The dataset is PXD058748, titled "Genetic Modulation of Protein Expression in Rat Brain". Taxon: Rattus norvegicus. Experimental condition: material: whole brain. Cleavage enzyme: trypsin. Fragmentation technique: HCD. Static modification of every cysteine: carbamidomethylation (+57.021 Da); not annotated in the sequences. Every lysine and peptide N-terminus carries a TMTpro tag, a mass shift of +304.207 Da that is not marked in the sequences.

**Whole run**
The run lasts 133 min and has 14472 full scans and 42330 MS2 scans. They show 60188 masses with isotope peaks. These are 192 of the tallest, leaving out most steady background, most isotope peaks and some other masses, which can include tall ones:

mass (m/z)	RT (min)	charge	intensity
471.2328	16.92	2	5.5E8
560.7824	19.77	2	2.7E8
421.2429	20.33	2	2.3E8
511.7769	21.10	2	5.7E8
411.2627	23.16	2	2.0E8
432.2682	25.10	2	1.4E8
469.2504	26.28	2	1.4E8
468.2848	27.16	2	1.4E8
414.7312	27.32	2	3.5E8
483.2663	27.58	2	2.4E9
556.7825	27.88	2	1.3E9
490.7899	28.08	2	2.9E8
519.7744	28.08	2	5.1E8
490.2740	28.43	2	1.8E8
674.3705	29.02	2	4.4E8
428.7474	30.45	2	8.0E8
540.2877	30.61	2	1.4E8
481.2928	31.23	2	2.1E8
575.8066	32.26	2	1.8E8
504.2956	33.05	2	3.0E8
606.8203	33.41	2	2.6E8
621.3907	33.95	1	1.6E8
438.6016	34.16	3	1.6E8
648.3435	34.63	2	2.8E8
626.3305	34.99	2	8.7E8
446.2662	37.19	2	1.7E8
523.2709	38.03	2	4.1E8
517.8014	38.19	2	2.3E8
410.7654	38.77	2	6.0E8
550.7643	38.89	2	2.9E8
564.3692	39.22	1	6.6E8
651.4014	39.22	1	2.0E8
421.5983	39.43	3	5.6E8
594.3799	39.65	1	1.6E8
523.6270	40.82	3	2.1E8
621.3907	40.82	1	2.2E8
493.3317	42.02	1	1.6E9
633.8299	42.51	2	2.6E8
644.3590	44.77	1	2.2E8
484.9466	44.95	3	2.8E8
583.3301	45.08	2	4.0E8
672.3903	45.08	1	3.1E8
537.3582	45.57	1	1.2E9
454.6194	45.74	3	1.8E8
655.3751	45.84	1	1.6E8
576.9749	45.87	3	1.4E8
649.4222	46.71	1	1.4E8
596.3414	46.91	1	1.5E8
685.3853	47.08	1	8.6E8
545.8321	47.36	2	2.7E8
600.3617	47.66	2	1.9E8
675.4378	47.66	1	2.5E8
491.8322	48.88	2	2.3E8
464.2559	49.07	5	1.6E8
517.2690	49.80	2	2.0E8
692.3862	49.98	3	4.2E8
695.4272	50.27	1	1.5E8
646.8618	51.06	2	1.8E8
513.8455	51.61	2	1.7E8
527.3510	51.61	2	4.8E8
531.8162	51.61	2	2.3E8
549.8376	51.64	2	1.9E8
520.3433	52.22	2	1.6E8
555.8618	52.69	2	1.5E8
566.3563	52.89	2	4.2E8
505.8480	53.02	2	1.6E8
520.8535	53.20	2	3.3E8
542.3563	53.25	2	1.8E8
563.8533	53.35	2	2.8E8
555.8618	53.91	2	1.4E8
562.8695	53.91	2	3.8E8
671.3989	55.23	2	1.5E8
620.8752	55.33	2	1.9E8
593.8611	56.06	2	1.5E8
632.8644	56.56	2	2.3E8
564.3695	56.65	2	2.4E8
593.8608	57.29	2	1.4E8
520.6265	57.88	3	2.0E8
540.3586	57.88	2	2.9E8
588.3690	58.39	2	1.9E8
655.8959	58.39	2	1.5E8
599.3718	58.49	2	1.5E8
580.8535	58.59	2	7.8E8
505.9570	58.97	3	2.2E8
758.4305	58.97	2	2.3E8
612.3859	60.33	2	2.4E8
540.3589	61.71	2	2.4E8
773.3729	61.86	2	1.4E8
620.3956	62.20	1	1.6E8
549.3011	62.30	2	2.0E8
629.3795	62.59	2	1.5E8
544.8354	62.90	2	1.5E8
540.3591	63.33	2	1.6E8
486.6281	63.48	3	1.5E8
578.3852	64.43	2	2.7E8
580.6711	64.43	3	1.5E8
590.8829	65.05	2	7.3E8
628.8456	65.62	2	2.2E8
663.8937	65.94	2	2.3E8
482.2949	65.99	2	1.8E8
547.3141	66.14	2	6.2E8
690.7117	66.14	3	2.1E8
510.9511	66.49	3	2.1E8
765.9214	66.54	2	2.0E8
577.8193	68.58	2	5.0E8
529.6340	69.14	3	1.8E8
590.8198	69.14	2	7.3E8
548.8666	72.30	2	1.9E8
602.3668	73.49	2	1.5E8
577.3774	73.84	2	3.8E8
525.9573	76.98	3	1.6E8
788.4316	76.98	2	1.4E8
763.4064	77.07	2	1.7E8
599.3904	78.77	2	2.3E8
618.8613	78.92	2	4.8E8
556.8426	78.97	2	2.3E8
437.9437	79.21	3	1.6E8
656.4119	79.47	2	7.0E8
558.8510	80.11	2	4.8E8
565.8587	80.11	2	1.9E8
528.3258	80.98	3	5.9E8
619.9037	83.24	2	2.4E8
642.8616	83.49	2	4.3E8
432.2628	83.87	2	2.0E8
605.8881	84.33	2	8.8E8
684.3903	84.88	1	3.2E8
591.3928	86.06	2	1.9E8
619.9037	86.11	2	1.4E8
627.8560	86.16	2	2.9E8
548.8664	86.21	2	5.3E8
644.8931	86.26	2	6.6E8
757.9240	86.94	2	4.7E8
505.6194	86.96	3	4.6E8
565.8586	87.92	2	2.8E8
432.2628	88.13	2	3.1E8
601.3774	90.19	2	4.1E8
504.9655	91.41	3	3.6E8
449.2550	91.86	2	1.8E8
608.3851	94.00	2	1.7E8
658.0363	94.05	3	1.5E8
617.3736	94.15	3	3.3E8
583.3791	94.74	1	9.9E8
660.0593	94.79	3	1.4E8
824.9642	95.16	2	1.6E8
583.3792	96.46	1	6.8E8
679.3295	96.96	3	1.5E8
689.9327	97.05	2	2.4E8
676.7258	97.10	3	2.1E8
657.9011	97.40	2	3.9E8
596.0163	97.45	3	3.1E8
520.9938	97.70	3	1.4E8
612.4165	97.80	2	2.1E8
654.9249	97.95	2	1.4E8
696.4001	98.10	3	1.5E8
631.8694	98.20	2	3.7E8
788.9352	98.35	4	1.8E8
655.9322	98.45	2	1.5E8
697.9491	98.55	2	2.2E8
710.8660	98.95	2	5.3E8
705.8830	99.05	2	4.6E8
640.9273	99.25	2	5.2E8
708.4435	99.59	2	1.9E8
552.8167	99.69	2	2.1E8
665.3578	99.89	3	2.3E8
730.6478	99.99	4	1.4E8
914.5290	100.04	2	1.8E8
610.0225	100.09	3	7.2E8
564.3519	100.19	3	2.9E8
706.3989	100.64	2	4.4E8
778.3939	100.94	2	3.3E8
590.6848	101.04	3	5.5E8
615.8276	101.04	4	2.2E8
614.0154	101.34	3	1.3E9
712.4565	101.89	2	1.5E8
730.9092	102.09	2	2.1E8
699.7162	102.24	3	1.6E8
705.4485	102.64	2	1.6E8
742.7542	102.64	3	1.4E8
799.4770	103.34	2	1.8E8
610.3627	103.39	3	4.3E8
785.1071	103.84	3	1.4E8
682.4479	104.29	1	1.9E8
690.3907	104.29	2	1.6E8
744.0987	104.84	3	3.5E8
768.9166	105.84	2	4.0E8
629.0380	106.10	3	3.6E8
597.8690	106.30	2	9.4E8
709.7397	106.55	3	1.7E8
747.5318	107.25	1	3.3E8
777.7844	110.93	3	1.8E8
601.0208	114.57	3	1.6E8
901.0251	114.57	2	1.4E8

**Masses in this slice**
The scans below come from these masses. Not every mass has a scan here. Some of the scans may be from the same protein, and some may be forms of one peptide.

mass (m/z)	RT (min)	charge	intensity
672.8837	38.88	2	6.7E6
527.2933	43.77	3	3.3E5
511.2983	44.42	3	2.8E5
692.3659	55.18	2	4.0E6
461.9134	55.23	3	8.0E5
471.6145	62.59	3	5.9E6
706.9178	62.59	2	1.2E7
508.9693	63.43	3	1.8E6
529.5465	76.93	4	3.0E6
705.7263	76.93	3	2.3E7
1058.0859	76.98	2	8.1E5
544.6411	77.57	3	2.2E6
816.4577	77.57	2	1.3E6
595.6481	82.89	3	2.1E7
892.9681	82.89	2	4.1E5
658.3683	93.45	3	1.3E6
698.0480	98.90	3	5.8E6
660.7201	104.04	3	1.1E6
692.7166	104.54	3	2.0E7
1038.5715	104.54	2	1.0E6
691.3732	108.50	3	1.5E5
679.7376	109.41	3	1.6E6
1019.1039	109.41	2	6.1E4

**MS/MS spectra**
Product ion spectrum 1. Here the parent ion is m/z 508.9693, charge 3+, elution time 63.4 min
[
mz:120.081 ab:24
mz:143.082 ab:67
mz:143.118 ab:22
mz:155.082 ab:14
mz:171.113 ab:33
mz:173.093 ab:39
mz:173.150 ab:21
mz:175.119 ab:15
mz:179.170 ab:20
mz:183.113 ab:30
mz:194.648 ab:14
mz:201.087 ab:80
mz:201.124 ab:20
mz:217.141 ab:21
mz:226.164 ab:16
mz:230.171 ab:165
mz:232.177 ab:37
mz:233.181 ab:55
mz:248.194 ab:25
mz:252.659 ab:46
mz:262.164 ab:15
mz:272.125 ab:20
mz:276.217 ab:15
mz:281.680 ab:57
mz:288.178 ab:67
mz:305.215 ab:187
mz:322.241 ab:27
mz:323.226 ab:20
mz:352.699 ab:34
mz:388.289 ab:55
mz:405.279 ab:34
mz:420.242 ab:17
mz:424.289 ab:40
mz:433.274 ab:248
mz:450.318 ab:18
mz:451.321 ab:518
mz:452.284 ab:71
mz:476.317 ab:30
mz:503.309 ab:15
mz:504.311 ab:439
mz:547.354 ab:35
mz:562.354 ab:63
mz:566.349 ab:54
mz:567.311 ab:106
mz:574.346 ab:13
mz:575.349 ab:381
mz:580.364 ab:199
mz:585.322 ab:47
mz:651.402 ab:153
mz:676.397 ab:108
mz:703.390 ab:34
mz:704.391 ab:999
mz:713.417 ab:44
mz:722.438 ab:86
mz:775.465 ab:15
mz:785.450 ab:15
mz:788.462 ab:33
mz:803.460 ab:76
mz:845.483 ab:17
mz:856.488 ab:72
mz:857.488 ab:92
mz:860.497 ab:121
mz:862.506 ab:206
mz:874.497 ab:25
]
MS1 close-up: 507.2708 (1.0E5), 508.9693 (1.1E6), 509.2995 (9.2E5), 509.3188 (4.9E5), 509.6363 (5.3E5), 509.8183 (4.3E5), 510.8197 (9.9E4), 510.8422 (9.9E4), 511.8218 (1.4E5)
Matches:
1. QAAEVAAEK	secure
Annotation:
ion	m/z
b4	704.391
y1	451.321
b2	504.311
b3	575.349
b1	433.274
y2	580.364
whole tag	305.215
y3	651.402
a4	676.397
y4	722.438
int AE	201.087
b5	803.460
b6-H2O	856.488
int AA	143.082
y2-H2O	562.354
y2-H2O²⁺	281.680
int AE-CO	173.093
a3	547.354
a1	405.279
int VA	171.113
a2	476.317
b6	874.497
int VA-CO	143.118
int AAE	272.125
y1²⁺	226.164
a5	775.465
b5-H2O	785.450

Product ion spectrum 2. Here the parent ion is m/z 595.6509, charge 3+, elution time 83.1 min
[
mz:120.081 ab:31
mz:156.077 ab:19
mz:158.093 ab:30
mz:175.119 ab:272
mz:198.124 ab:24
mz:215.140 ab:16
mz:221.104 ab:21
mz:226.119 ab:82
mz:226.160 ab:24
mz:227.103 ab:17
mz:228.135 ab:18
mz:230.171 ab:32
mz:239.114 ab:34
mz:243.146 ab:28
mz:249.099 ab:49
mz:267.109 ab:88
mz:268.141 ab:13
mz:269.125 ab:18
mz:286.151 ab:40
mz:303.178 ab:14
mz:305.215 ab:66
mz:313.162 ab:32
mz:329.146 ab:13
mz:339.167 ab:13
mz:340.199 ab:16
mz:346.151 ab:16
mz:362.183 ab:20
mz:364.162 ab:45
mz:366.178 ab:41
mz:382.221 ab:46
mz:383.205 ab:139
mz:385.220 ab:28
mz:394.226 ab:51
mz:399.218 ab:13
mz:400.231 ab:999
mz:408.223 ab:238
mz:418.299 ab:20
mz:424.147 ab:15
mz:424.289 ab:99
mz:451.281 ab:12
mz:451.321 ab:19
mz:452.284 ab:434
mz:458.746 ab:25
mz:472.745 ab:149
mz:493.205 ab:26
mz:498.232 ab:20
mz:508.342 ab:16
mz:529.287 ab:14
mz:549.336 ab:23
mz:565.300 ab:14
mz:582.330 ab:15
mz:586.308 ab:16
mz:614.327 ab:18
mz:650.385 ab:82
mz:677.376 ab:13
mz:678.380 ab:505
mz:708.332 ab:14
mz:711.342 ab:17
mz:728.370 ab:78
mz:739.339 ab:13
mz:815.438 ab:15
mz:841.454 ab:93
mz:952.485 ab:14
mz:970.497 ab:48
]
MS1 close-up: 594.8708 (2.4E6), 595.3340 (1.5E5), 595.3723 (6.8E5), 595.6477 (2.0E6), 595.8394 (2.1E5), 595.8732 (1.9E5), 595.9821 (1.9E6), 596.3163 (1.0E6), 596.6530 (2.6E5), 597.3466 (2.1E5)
Matches:
1. FPEHELNVDPQR	secure
Annotation:
ion	m/z
y3	400.231
b3	678.380
b1	452.284
y1	175.119
b4²⁺	408.223
b5²⁺	472.745
y3-NH3	383.205
a1	424.289
y7	841.454
int EH	267.109
a3	650.385
int PQ	226.119
y6	728.370
whole tag	305.215
int EH-H2O	249.099
y8	970.497
y3-H2O	382.221
int PEH	364.162
y2-NH3	286.151
int EH-CO	239.114
immonium F	120.081
y1-NH3	158.093
int PEHE	493.205
int PQ-CO	198.124
b2	549.336
y4-NH3	498.232
int LN	228.135
y5	614.327
int PE	227.103
y6-NH3	711.342
int PEH-H2O	346.151
b7²⁺	586.308
b4	815.438
b6²⁺	529.287
y2	303.178
y8-H2O	952.485
b4-H2O²⁺	399.218
int NVD	329.146

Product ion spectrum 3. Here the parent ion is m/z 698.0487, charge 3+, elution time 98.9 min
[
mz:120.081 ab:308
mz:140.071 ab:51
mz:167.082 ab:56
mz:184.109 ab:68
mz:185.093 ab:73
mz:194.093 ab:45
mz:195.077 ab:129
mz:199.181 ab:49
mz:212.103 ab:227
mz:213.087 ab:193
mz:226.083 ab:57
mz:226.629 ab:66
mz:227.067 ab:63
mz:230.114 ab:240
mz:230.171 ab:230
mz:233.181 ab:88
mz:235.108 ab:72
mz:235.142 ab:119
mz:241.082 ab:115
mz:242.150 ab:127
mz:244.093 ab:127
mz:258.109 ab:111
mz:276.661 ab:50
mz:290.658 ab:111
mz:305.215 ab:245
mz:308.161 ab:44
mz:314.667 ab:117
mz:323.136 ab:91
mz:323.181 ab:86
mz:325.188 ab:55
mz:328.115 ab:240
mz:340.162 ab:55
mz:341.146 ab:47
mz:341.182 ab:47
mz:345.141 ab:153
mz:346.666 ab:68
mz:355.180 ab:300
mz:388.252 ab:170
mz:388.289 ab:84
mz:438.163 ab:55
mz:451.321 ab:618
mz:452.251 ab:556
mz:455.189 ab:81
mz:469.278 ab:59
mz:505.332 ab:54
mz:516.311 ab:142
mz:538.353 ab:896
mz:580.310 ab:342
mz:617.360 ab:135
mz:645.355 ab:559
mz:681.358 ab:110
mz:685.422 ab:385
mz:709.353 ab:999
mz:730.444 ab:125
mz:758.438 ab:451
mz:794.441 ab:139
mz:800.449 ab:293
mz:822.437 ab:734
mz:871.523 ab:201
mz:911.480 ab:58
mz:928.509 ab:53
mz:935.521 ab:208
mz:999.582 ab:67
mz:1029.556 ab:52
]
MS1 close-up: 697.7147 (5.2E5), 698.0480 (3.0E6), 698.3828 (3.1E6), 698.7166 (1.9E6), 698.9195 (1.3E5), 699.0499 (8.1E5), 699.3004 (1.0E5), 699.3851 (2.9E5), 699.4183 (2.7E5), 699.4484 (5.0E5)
Matches:
1. M[+15.9949]QELLQTQDFSK	secure
Annotation:
ion	m/z
b3	709.353
y2	538.353
b4	822.437
y1	451.321
b3-CH4SO	645.355
b1	452.251
b4-CH4SO	758.438
y3	685.422
b2	580.310
immonium F	120.081
y4	800.449
whole tag	305.215
int QT	230.114
int QT-H2O	212.103
b5	935.521
b5-CH4SO	871.523
int TQD	345.141
b2-CH4SO	516.311
a4	794.441
int LQ	242.150
int QD	244.093
int QE	258.109
a3	681.358
int FS	235.108
b6-CH4SO	999.582
y5-NH3	911.480
y5	928.509
y6	1029.556

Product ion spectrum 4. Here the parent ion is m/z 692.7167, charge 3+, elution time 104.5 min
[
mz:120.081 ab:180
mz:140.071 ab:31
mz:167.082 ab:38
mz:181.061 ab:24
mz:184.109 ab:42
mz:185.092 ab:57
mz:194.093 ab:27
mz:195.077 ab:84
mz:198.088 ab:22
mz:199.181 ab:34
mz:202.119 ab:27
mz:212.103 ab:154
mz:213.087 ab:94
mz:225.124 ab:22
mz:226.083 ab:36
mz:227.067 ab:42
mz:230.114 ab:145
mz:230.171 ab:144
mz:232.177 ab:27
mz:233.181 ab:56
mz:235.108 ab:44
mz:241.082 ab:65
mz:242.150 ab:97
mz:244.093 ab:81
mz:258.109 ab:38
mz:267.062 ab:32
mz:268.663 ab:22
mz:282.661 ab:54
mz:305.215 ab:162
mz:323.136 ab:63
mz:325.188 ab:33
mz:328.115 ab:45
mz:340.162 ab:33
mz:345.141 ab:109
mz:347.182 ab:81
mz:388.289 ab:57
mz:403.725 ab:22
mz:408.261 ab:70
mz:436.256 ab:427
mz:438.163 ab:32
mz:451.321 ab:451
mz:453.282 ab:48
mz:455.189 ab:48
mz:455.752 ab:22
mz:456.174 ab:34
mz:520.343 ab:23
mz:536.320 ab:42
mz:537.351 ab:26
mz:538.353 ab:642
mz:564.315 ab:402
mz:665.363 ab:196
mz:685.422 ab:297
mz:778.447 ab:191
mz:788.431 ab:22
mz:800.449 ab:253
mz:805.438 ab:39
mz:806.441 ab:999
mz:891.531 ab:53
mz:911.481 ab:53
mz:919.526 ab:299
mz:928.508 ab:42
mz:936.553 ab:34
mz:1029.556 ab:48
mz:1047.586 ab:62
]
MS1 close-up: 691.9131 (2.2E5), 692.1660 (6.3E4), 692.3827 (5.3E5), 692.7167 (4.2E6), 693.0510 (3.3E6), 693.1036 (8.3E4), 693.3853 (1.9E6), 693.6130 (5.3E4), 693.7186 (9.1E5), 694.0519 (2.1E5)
Against scan 3, the neutral mass is about 16.00 Da lighter. Recurring here: scan 3's y1, y2, y3, y4, y5 and y6. Moved by the same mass: that scan's b1 to 436.256, b2 to 564.315, b4 to 806.441, b5 to 919.526.
Matches:
1. MQELLQTQDFSK	secure
Annotation:
ion	m/z
b4	806.441
y2	538.353
y1	451.321
b1	436.256
b2	564.315
b5	919.526
y3	685.422
y4	800.449
a3	665.363
a4	778.447
immonium F	120.081
whole tag	305.215
int QT-H2O	212.103
int QT	230.114
int TQD	345.141
int LQ	242.150
int QD	244.093
a1	408.261
b6	1047.586
y5-NH3	911.481
a5	891.531
y6	1029.556
int FS	235.108
a2	536.320
y5	928.508
int QE	258.109
int QT-CO	202.119
y2-H2O	520.343
y5-H2O²⁺	455.752
b4-H2O	788.431

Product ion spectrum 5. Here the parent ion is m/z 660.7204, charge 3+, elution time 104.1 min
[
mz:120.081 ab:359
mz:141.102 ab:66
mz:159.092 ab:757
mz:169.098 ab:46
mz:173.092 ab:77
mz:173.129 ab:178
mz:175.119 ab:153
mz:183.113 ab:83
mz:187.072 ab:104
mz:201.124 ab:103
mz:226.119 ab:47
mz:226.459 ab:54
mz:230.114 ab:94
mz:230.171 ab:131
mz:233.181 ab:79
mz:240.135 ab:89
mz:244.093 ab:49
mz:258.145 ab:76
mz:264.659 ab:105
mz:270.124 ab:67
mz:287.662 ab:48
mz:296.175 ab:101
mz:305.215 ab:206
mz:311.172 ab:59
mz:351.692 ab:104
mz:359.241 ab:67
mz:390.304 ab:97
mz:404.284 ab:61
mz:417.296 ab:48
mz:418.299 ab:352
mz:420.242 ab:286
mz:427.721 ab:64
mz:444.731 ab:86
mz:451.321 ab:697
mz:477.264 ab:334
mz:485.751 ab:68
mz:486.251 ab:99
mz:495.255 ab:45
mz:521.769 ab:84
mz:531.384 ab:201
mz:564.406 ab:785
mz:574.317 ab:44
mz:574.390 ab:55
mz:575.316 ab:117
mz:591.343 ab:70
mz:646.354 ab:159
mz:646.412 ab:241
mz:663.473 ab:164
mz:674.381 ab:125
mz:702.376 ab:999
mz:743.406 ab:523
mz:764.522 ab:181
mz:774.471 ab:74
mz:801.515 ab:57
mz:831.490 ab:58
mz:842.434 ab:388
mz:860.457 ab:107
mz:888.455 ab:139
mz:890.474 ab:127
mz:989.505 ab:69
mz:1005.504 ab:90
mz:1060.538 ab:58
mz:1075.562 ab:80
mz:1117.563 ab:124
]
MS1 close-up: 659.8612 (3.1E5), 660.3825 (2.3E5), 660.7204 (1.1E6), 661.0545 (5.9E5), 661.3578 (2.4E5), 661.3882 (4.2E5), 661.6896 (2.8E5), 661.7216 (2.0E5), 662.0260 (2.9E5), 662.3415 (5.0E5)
Matches:
1. DGPQWTAGVTVLK	secure
Annotation:
ion	m/z
b4	702.376
y2	564.406
immonium W	159.092
y1	451.321
b2	477.264
b1	420.242
whole tag	305.215
y4	764.522
int VT-CO	173.129
y3	663.473
b5	888.455
a4	674.381
b8	1117.563
a5	860.457
int VT	201.124
int TAG	230.114
int GVT-H2O	240.135
int VT-H2O	183.113
int TA	173.092
int GVT	258.145
b6	989.505
b7	1060.538
int PQ	226.119
b3	574.317

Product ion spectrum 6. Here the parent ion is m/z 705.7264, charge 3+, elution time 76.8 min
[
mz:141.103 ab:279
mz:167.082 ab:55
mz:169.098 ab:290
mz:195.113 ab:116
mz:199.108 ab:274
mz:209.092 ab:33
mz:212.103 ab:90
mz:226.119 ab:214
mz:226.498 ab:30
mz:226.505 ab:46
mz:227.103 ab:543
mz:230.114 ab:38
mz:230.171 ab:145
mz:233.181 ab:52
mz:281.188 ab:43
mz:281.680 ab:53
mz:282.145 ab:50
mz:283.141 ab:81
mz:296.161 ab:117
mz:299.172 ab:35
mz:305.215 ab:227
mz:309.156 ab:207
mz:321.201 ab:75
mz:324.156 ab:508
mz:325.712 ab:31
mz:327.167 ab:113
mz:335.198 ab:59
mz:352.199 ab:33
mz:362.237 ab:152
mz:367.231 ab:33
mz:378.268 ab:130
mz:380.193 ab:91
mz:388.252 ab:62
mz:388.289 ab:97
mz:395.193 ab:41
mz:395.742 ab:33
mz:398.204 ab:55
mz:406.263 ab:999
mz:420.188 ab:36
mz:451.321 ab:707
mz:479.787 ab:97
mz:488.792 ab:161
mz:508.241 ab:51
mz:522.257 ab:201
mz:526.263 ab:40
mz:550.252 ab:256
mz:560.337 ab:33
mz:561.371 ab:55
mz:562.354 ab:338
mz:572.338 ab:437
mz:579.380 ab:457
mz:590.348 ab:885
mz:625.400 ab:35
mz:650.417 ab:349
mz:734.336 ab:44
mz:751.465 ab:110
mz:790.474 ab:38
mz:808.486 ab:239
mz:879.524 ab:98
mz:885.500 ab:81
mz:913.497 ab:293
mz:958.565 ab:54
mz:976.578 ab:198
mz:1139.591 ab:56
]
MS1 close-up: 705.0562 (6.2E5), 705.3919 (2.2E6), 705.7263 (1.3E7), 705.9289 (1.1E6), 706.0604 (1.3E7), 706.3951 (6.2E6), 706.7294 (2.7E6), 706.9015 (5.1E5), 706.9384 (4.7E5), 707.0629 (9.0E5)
Matches:
1. TPSPPEPEPAGTAQK	secure
Annotation:
ion	m/z
b1	406.263
b3	590.348
y1	451.321
int PE	227.103
int PPE	324.156
y2	579.380
b3-H2O	572.338
y3	650.417
a3	562.354
b6	913.497
int PA	169.098
int PA-CO	141.103
int PE-CO	199.108
int PPEPE	550.252
y5	808.486
whole tag	305.215
int PAG	226.119
y7	976.578
y7²⁺	488.792
a1	378.268
int PP	195.113
int PAGT	327.167
y4	751.465
y6	879.524
y7-H2O²⁺	479.787
int AGT-H2O	212.103
a6	885.500
b8	1139.591
int PAGTA	398.204
y2-H2O	561.371
y7-H2O	958.565
y2-NH3²⁺	281.680
int PSPPE	508.241
int PSP	282.145
int PEPA	395.193
int PAGTAQ	526.263
y5-H2O	790.474
int AGT	230.114
int PE-H2O	209.092
y4-H2O²⁺	367.231
y5-H2O²⁺	395.742
y3²⁺	325.712

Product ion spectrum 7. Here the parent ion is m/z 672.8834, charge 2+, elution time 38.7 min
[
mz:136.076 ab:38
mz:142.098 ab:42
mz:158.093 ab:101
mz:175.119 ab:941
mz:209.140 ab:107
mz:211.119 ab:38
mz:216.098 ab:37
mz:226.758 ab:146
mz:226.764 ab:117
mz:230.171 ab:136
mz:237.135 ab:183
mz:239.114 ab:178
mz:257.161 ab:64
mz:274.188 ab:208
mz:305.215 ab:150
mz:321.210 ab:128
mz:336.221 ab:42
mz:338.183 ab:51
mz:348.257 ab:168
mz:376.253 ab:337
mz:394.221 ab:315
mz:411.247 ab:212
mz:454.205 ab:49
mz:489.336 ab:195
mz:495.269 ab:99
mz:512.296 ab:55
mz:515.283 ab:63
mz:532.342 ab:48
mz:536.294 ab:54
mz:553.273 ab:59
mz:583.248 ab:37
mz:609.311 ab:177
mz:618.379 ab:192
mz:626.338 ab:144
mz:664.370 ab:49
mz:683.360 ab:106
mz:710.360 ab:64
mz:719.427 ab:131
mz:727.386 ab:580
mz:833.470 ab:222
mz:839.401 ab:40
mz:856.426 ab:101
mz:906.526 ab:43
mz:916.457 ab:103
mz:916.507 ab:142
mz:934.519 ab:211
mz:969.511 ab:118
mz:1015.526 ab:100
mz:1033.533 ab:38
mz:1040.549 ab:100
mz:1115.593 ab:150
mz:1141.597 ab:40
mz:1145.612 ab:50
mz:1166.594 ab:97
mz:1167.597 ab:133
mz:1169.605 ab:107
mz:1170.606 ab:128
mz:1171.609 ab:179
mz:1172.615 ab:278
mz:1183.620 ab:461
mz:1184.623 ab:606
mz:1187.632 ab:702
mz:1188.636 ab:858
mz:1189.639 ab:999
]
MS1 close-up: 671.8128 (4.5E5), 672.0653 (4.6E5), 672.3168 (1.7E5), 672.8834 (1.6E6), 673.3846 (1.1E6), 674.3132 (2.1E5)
Matches:
1. ALETNTHVR	secure
Annotation:
ion	m/z
y1	175.119
y6	727.386
b1	376.253
y3-NH3	394.221
b5	833.470
y3	411.247
b6	934.519
y2	274.188
b2	489.336
b3	618.379
int HV	237.135
int TH	239.114
y5-NH3	609.311
a1	348.257
whole tag	305.215
y5	626.338
b6-H2O	916.507
b4	719.427
y8	969.511
int HV-CO	209.140
y1-NH3	158.093
y7	856.426
y4-NH3	495.269
y6-NH3	710.360
y2-NH3	257.161
y4	512.296
b7²⁺	536.294
int THV	338.183
precursor-NH3²⁺	664.370
int TNTH	454.205
a6	906.526
y7-NH3	839.401
int TH-CO	211.119
int TN	216.098

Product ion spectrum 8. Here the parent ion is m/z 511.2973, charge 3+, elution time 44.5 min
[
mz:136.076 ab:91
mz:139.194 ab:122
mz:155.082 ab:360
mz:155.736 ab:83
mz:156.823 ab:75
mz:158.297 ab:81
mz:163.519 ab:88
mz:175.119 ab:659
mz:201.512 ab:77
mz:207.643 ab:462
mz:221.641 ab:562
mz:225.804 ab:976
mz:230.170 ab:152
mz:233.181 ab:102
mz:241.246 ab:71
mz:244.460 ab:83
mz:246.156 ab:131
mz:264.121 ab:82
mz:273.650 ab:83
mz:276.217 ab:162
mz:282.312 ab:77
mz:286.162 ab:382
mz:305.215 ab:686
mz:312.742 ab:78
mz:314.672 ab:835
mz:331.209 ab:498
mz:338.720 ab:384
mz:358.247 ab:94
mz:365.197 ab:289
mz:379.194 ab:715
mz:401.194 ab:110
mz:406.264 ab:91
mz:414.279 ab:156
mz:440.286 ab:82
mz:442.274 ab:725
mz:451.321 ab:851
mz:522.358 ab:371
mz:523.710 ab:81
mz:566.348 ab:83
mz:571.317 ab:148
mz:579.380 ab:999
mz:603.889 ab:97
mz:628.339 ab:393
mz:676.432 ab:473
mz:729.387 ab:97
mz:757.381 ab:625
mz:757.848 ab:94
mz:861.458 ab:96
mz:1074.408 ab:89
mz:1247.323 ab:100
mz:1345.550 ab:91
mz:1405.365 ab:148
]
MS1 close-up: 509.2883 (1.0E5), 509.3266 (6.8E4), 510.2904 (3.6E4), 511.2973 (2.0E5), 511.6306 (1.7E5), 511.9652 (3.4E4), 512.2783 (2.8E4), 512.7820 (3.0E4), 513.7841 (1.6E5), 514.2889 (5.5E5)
Matches:
1. HEGEVPGAK	secure
Annotation:
ion	m/z
y3	579.380
y1	451.321
b3²⁺	314.672
b1	442.274
b4²⁺	379.194
whole tag	305.215
b4	757.381
b1²⁺	221.641
y4	676.432
b3	628.339
y4²⁺	338.720
b2²⁺	286.162
y2	522.358
int PG	155.082
a1	414.279
b2	571.317
a4	729.387

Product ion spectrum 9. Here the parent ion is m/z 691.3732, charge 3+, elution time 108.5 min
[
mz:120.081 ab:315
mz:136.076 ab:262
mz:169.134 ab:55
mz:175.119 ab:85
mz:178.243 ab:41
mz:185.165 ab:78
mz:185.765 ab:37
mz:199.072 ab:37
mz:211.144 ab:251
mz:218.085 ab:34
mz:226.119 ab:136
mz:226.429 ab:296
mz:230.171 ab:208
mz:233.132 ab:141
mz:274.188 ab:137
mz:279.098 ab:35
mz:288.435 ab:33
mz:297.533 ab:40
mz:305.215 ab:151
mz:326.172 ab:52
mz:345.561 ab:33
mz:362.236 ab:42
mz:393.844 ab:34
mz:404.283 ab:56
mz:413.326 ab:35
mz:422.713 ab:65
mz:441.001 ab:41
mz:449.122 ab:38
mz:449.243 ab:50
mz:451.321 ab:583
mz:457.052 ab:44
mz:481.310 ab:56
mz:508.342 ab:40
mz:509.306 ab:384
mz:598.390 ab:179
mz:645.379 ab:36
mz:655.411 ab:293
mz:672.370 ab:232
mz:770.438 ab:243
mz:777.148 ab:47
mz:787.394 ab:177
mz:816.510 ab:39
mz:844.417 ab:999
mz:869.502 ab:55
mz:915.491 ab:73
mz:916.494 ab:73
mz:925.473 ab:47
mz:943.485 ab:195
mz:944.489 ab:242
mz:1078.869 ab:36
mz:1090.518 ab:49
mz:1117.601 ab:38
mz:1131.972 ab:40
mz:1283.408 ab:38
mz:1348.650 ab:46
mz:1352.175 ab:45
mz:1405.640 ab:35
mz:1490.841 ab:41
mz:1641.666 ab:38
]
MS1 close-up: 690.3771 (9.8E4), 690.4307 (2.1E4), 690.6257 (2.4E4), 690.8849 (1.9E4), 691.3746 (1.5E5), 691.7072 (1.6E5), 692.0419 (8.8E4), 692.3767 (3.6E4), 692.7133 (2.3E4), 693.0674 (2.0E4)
Matches:
1. GFYDGVM[+15.9949]LVDGFK	secure
Annotation:
ion	m/z
b5	844.417
y1	451.321
b2	509.306
immonium F	120.081
y3	655.411
immonium Y	136.076
y4	770.438
b3	672.370
b6	943.485
y2	598.390
b4	787.394
whole tag	305.215
a6	915.491
a6 isotope	916.494
a2	481.310
y5	869.502
b7	1090.518
b6-H2O	925.473
b1	362.236
int YD	279.098

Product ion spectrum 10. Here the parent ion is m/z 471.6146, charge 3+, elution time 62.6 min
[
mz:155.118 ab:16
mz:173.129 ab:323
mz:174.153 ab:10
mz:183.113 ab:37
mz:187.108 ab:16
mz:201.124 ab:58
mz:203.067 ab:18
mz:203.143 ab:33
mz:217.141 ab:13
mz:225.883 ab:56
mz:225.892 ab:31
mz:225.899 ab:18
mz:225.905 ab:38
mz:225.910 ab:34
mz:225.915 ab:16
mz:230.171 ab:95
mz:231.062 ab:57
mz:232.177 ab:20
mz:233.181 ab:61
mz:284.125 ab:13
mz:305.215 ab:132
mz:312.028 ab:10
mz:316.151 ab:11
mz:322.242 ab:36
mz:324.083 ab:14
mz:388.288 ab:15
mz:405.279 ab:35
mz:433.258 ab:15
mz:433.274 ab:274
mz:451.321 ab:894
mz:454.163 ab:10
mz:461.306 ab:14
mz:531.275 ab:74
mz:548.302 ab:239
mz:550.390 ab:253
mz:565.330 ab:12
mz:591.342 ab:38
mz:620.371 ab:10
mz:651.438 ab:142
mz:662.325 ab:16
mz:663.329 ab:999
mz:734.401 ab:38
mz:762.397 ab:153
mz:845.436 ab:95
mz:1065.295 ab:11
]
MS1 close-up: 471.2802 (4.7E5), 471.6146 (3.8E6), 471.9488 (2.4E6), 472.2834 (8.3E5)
Matches:
1. QDDVTVK	secure
Annotation:
ion	m/z
b3	663.329
y1	451.321
int VT-CO	173.129
b1	433.274
y2	550.390
b2	548.302
b4	762.397
y3	651.438
whole tag	305.215
b5-H2O	845.436
b2-NH3	531.275
int VT	201.124
int DD	231.062
a4	734.401
int VT-H2O	183.113
a1	405.279
int DD-CO	203.067
int DVT	316.151

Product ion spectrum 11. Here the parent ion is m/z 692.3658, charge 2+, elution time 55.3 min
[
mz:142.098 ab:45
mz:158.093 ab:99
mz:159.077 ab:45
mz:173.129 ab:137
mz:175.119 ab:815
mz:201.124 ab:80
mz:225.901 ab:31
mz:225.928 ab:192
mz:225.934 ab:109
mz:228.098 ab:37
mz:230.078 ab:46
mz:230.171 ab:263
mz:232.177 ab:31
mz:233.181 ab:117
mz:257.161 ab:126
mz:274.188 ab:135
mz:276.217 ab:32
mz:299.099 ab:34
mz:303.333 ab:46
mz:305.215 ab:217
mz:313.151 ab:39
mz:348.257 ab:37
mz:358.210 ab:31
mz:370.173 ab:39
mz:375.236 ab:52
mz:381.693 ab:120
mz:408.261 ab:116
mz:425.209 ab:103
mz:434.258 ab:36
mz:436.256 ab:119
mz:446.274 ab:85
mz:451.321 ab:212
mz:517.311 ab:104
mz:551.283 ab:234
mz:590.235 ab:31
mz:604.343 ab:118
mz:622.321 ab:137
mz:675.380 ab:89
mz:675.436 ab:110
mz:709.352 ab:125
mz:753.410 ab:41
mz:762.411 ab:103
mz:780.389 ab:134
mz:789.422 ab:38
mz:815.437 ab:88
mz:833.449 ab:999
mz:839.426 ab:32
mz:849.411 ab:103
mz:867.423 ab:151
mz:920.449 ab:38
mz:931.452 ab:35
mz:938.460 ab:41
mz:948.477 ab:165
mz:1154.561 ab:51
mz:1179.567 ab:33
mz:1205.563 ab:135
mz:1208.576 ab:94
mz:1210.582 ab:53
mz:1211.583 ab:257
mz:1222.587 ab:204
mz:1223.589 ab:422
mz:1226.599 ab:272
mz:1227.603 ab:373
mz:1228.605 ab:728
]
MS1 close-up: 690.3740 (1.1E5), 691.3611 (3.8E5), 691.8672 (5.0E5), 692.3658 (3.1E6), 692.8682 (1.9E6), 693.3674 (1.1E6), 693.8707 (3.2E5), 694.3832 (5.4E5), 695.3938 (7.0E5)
Matches:
1. MDASASAATVR	secure
Annotation:
ion	m/z
y9	833.449
y1	175.119
b2	551.283
whole tag	305.215
y10	948.477
b6	867.423
int TV-CO	173.129
b3	622.321
y2	274.188
b5	780.389
y2-NH3	257.161
b4	709.352
b1	436.256
y6	604.343
a1	408.261
y5	517.311
b6-H2O	849.411
y8	762.411
y1-NH3	158.093
y7	675.380
y9-H2O	815.437
y4	446.274
int TV	201.124
y3	375.236
int AS	159.077
b7	938.460
b7-H2O	920.449
y10-NH3	931.452
a6	839.426
y3-NH3	358.210

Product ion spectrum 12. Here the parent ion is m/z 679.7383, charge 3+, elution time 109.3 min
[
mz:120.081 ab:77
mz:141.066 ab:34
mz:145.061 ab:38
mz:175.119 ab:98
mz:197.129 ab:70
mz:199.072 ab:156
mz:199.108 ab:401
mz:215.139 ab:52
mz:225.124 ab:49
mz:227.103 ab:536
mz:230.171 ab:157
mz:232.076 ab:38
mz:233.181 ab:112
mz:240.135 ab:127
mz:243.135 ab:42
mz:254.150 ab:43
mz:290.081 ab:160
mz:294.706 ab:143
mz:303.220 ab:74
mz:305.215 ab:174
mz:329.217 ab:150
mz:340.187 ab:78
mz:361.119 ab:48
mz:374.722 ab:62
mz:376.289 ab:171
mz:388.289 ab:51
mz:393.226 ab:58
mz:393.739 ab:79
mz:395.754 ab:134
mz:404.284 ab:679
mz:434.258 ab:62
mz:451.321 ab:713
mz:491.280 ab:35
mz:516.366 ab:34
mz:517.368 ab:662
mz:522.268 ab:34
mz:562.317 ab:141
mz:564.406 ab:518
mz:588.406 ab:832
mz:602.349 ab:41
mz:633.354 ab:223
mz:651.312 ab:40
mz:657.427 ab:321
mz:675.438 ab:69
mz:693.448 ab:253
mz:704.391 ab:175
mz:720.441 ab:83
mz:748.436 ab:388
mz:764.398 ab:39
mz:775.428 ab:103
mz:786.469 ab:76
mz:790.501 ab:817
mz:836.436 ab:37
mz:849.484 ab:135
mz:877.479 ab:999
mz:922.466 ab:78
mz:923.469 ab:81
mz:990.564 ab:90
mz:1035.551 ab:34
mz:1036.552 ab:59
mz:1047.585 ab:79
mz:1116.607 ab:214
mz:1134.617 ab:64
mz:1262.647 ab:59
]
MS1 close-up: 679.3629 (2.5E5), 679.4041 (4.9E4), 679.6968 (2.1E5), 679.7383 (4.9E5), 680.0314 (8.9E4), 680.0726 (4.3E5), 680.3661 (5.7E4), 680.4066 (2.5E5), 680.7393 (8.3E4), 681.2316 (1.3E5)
Matches:
1. VIACELGSLPELK	secure
Annotation:
ion	m/z
b5	877.479
b3	588.406
y4	790.501
y1	451.321
b1	404.284
b2	517.368
int PE	227.103
y2	564.406
int PE-CO	199.108
b4	748.436
y3	693.448
b8-H2O	1116.607
whole tag	305.215
a1	376.289
int CE	290.081
a5	849.484
y4²⁺	395.754
b6	990.564
a4	720.441
b7	1047.585
int LPE	340.187
y3-H2O	675.438
b8	1134.617
int EL-CO	215.139
int EL-H2O	225.124
int ACE	361.119
int EL	243.135
int AC	232.076
int GS	145.061

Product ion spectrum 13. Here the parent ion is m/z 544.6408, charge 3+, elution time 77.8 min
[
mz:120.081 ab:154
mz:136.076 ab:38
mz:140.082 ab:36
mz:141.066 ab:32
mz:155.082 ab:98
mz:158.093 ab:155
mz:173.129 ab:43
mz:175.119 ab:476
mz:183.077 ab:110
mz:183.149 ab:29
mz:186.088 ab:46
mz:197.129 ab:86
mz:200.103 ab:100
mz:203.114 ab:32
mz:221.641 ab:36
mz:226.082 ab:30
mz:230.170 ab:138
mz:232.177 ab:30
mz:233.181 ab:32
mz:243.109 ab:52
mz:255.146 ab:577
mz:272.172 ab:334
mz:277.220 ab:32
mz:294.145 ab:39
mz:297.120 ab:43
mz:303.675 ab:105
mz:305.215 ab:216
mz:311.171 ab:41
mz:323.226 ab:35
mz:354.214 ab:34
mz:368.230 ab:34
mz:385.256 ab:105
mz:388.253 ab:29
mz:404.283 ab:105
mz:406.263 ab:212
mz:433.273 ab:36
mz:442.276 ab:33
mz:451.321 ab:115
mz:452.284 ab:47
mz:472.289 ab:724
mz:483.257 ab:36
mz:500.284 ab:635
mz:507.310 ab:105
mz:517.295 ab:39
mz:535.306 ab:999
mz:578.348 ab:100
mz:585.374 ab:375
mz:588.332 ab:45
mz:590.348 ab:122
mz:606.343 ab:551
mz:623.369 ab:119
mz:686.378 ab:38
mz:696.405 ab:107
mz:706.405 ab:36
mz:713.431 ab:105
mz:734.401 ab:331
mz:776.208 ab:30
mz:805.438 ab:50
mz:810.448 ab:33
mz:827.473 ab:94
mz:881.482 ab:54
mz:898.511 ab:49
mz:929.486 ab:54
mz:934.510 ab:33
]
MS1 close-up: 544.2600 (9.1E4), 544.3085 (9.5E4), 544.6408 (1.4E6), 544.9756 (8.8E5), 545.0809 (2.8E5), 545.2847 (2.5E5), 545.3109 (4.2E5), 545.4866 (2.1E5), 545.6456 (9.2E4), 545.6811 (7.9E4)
Matches:
1. TEAQANQISLPR	secure
Annotation:
ion	m/z
b2	535.306
y4	472.289
y2-NH3	255.146
b3	606.343
y1	175.119
y5	585.374
y2	272.172
b4	734.401
whole tag	305.215
b1	406.263
y1-NH3	158.093
y6-NH3	696.405
y3	385.256
y6	713.431
a2	507.310
int AQ	200.103
a3	578.348
y7	827.473
y8-NH3	881.482
int NQ	243.109
b5	805.438
y8	898.511
int AN	186.088
b3-H2O	588.332
b2-H2O	517.295
a4	706.405
y3-NH3	368.230
y7-NH3	810.448

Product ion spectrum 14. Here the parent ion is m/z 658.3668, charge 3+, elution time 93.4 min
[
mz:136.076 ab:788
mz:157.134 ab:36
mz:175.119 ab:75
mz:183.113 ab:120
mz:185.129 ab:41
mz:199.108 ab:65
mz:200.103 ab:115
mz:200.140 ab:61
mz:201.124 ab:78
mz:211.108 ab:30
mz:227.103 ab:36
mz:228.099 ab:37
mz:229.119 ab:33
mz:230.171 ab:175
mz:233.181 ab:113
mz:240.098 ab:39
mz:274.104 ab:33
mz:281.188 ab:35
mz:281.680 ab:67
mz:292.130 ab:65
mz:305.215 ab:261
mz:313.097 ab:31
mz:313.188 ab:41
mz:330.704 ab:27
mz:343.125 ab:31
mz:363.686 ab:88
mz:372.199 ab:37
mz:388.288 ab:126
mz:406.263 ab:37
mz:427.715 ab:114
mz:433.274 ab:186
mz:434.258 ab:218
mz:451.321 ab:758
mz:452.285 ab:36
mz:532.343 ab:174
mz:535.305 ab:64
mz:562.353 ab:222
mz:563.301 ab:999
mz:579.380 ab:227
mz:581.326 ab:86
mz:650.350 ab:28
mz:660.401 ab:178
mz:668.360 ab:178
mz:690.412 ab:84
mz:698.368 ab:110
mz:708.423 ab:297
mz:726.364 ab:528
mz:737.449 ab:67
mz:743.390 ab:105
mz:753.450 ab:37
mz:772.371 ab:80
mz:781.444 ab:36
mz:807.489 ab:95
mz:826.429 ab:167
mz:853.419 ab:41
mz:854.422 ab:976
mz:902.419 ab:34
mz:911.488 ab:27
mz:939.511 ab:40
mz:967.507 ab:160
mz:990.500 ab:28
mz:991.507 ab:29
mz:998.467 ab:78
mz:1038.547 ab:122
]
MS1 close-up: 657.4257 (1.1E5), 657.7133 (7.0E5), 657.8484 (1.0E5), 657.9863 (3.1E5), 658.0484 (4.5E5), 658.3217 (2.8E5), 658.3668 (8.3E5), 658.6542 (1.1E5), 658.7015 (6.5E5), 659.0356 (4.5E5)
Matches:
1. EEYQLAQVEQK	secure
Annotation:
ion	m/z
b2	563.301
b4	854.422
immonium Y	136.076
y1	451.321
b3	726.364
y3	708.423
whole tag	305.215
y2	579.380
y2-NH3	562.353
b1	434.258
a4	826.429
b5	967.507
b6	1038.547
int AQ	200.103
a3	698.368
y4	807.489
y3-H2O	690.412
int VE-CO	201.124
y2-NH3²⁺	281.680
int YQ	292.130
a2	535.305
int LA	185.129
int QLA	313.188
a5	939.511
a1	406.263
int LA-CO	157.134
int VE	229.119
int VE-H2O	211.108

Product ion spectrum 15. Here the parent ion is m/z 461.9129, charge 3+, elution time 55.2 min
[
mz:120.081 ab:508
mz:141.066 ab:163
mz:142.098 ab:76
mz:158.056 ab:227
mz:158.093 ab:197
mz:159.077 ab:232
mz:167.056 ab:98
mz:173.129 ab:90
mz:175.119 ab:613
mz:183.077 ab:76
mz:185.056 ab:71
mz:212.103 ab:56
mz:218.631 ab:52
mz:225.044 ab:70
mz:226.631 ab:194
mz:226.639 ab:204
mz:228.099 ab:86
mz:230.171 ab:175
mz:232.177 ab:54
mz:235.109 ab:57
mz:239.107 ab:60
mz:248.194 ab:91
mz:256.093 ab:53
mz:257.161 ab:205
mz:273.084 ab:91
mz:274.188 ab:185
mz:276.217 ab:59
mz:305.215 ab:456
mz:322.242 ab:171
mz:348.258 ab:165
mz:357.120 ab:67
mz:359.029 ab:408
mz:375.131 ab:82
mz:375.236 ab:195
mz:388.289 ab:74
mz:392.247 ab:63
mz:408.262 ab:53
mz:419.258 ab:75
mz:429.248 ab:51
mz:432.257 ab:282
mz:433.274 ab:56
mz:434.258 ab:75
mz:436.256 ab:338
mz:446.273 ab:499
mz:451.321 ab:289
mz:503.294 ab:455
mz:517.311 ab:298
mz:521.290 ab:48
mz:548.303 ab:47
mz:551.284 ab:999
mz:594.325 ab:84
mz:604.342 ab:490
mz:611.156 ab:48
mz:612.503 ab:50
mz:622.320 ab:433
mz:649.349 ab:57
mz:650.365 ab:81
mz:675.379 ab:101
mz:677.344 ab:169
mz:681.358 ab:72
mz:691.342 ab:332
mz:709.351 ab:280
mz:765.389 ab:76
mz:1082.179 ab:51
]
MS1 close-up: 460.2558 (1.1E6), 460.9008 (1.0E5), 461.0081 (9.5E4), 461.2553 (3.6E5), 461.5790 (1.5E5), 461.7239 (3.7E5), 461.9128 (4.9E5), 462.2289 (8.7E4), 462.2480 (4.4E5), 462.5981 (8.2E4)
Same neutral mass as scan 11, in a different charge state and at about the same time. The peaks in common include that scan's b4, y1, y2, y3, y4, y5, y6 and y7.
Matches:
1. MDASASAATVR	secure
Annotation:
ion	m/z
b2	551.284
y1	175.119
y4	446.273
y6	604.342
whole tag	305.215
b3	622.320
b1	436.256
b4-H2O	691.342
y5	517.311
b4	709.351
int AS	159.077
y2-NH3	257.161
y1-NH3	158.093
y3	375.236
y2	274.188
int AS-H2O	141.066
y7	675.379
a3	594.325
a4	681.358
a1	408.262
y4-NH3	429.248

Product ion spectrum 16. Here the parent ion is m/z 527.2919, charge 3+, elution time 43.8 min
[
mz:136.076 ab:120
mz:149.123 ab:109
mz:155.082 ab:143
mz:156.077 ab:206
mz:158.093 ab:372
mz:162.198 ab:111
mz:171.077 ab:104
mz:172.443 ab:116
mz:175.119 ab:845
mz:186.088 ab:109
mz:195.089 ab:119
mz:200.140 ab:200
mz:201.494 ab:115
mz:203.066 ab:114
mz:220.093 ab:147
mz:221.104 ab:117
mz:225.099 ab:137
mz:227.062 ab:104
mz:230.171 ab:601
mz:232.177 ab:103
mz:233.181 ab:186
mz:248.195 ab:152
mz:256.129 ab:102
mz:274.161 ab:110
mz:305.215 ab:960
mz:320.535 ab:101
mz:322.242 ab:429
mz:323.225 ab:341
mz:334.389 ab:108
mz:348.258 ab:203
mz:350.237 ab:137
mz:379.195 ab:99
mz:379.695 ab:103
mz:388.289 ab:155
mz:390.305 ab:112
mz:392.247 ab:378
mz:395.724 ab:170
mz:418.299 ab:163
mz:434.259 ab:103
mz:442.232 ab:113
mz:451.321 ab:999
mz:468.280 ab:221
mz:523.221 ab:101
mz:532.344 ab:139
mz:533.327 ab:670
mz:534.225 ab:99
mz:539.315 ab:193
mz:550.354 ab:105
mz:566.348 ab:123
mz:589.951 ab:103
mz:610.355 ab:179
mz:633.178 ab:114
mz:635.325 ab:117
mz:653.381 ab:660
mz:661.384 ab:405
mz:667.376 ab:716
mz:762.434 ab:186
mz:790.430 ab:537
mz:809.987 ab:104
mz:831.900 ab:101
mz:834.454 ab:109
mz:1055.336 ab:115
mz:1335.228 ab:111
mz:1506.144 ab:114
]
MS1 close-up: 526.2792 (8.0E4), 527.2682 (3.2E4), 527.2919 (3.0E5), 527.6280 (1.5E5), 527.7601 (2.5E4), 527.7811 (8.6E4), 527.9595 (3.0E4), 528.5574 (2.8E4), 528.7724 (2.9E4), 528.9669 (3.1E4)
Matches:
1. LDQEHSDK	secure
Annotation:
ion	m/z
y1	451.321
whole tag	305.215
b2	533.327
y3	653.381
b4	790.430
b3	661.384
a4	762.434
y4²⁺	395.724
b1	418.299
y2	566.348
a1	390.305

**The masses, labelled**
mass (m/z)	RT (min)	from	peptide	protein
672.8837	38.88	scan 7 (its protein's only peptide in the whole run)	ALETNTHVR	Tmod2 (rests on one peptide)
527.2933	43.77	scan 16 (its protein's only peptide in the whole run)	LDQEHSDK	Hmbox1 (rests on one peptide)
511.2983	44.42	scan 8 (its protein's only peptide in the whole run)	HEGEVPGAK	Ttf2 (rests on one peptide)
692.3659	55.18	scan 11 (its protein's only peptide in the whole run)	MDASASAATVR	Akr7a2 (rests on one peptide)
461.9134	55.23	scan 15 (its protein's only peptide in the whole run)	MDASASAATVR	Akr7a2 (rests on one peptide)
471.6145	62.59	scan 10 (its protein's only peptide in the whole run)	QDDVTVK	Slc16a7 (rests on one peptide)
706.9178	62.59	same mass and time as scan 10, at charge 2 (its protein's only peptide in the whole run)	QDDVTVK	Slc16a7 (rests on one peptide)
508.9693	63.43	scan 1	QAAEVAAEK	Rbm22
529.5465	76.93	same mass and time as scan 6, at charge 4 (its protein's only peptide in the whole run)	TPSPPEPEPAGTAQK	Bcas1 (or a close relative) (rests on one peptide)
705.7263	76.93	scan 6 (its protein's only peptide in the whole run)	TPSPPEPEPAGTAQK	Bcas1 (or a close relative) (rests on one peptide)
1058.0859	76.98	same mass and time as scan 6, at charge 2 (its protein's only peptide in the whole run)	TPSPPEPEPAGTAQK	Bcas1 (or a close relative) (rests on one peptide)
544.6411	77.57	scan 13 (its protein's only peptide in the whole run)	TEAQANQISLPR	Commd9 (rests on one peptide)
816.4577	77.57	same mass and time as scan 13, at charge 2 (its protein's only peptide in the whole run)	TEAQANQISLPR	Commd9 (rests on one peptide)
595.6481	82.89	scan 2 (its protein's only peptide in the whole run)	FPEHELNVDPQR	Hyou1 (rests on one peptide)
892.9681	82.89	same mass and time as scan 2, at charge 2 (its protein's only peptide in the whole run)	FPEHELNVDPQR	Hyou1 (rests on one peptide)
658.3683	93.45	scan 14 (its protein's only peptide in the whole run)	EEYQLAQVEQK	Ddx21 (rests on one peptide)
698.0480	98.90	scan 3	M[+15.9949]QELLQTQDFSK	Ehd1
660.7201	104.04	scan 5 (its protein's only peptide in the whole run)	DGPQWTAGVTVLK	Igf2r (rests on one peptide)
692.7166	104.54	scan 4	MQELLQTQDFSK	Ehd1
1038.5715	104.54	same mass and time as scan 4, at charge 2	MQELLQTQDFSK	Ehd1
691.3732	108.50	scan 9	GFYDGVM[+15.9949]LVDGFK	Lars1
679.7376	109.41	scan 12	VIACELGSLPELK	Lars1
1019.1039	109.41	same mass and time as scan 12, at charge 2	VIACELGSLPELK	Lars1

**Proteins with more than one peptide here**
- Scans 9 and 12: 2 peptides of Leucine--tRNA ligase, cytoplasmic (Lars1, Q5PPJ6). These scans cover residues 473-485 and 973-985 of its 1178 residues.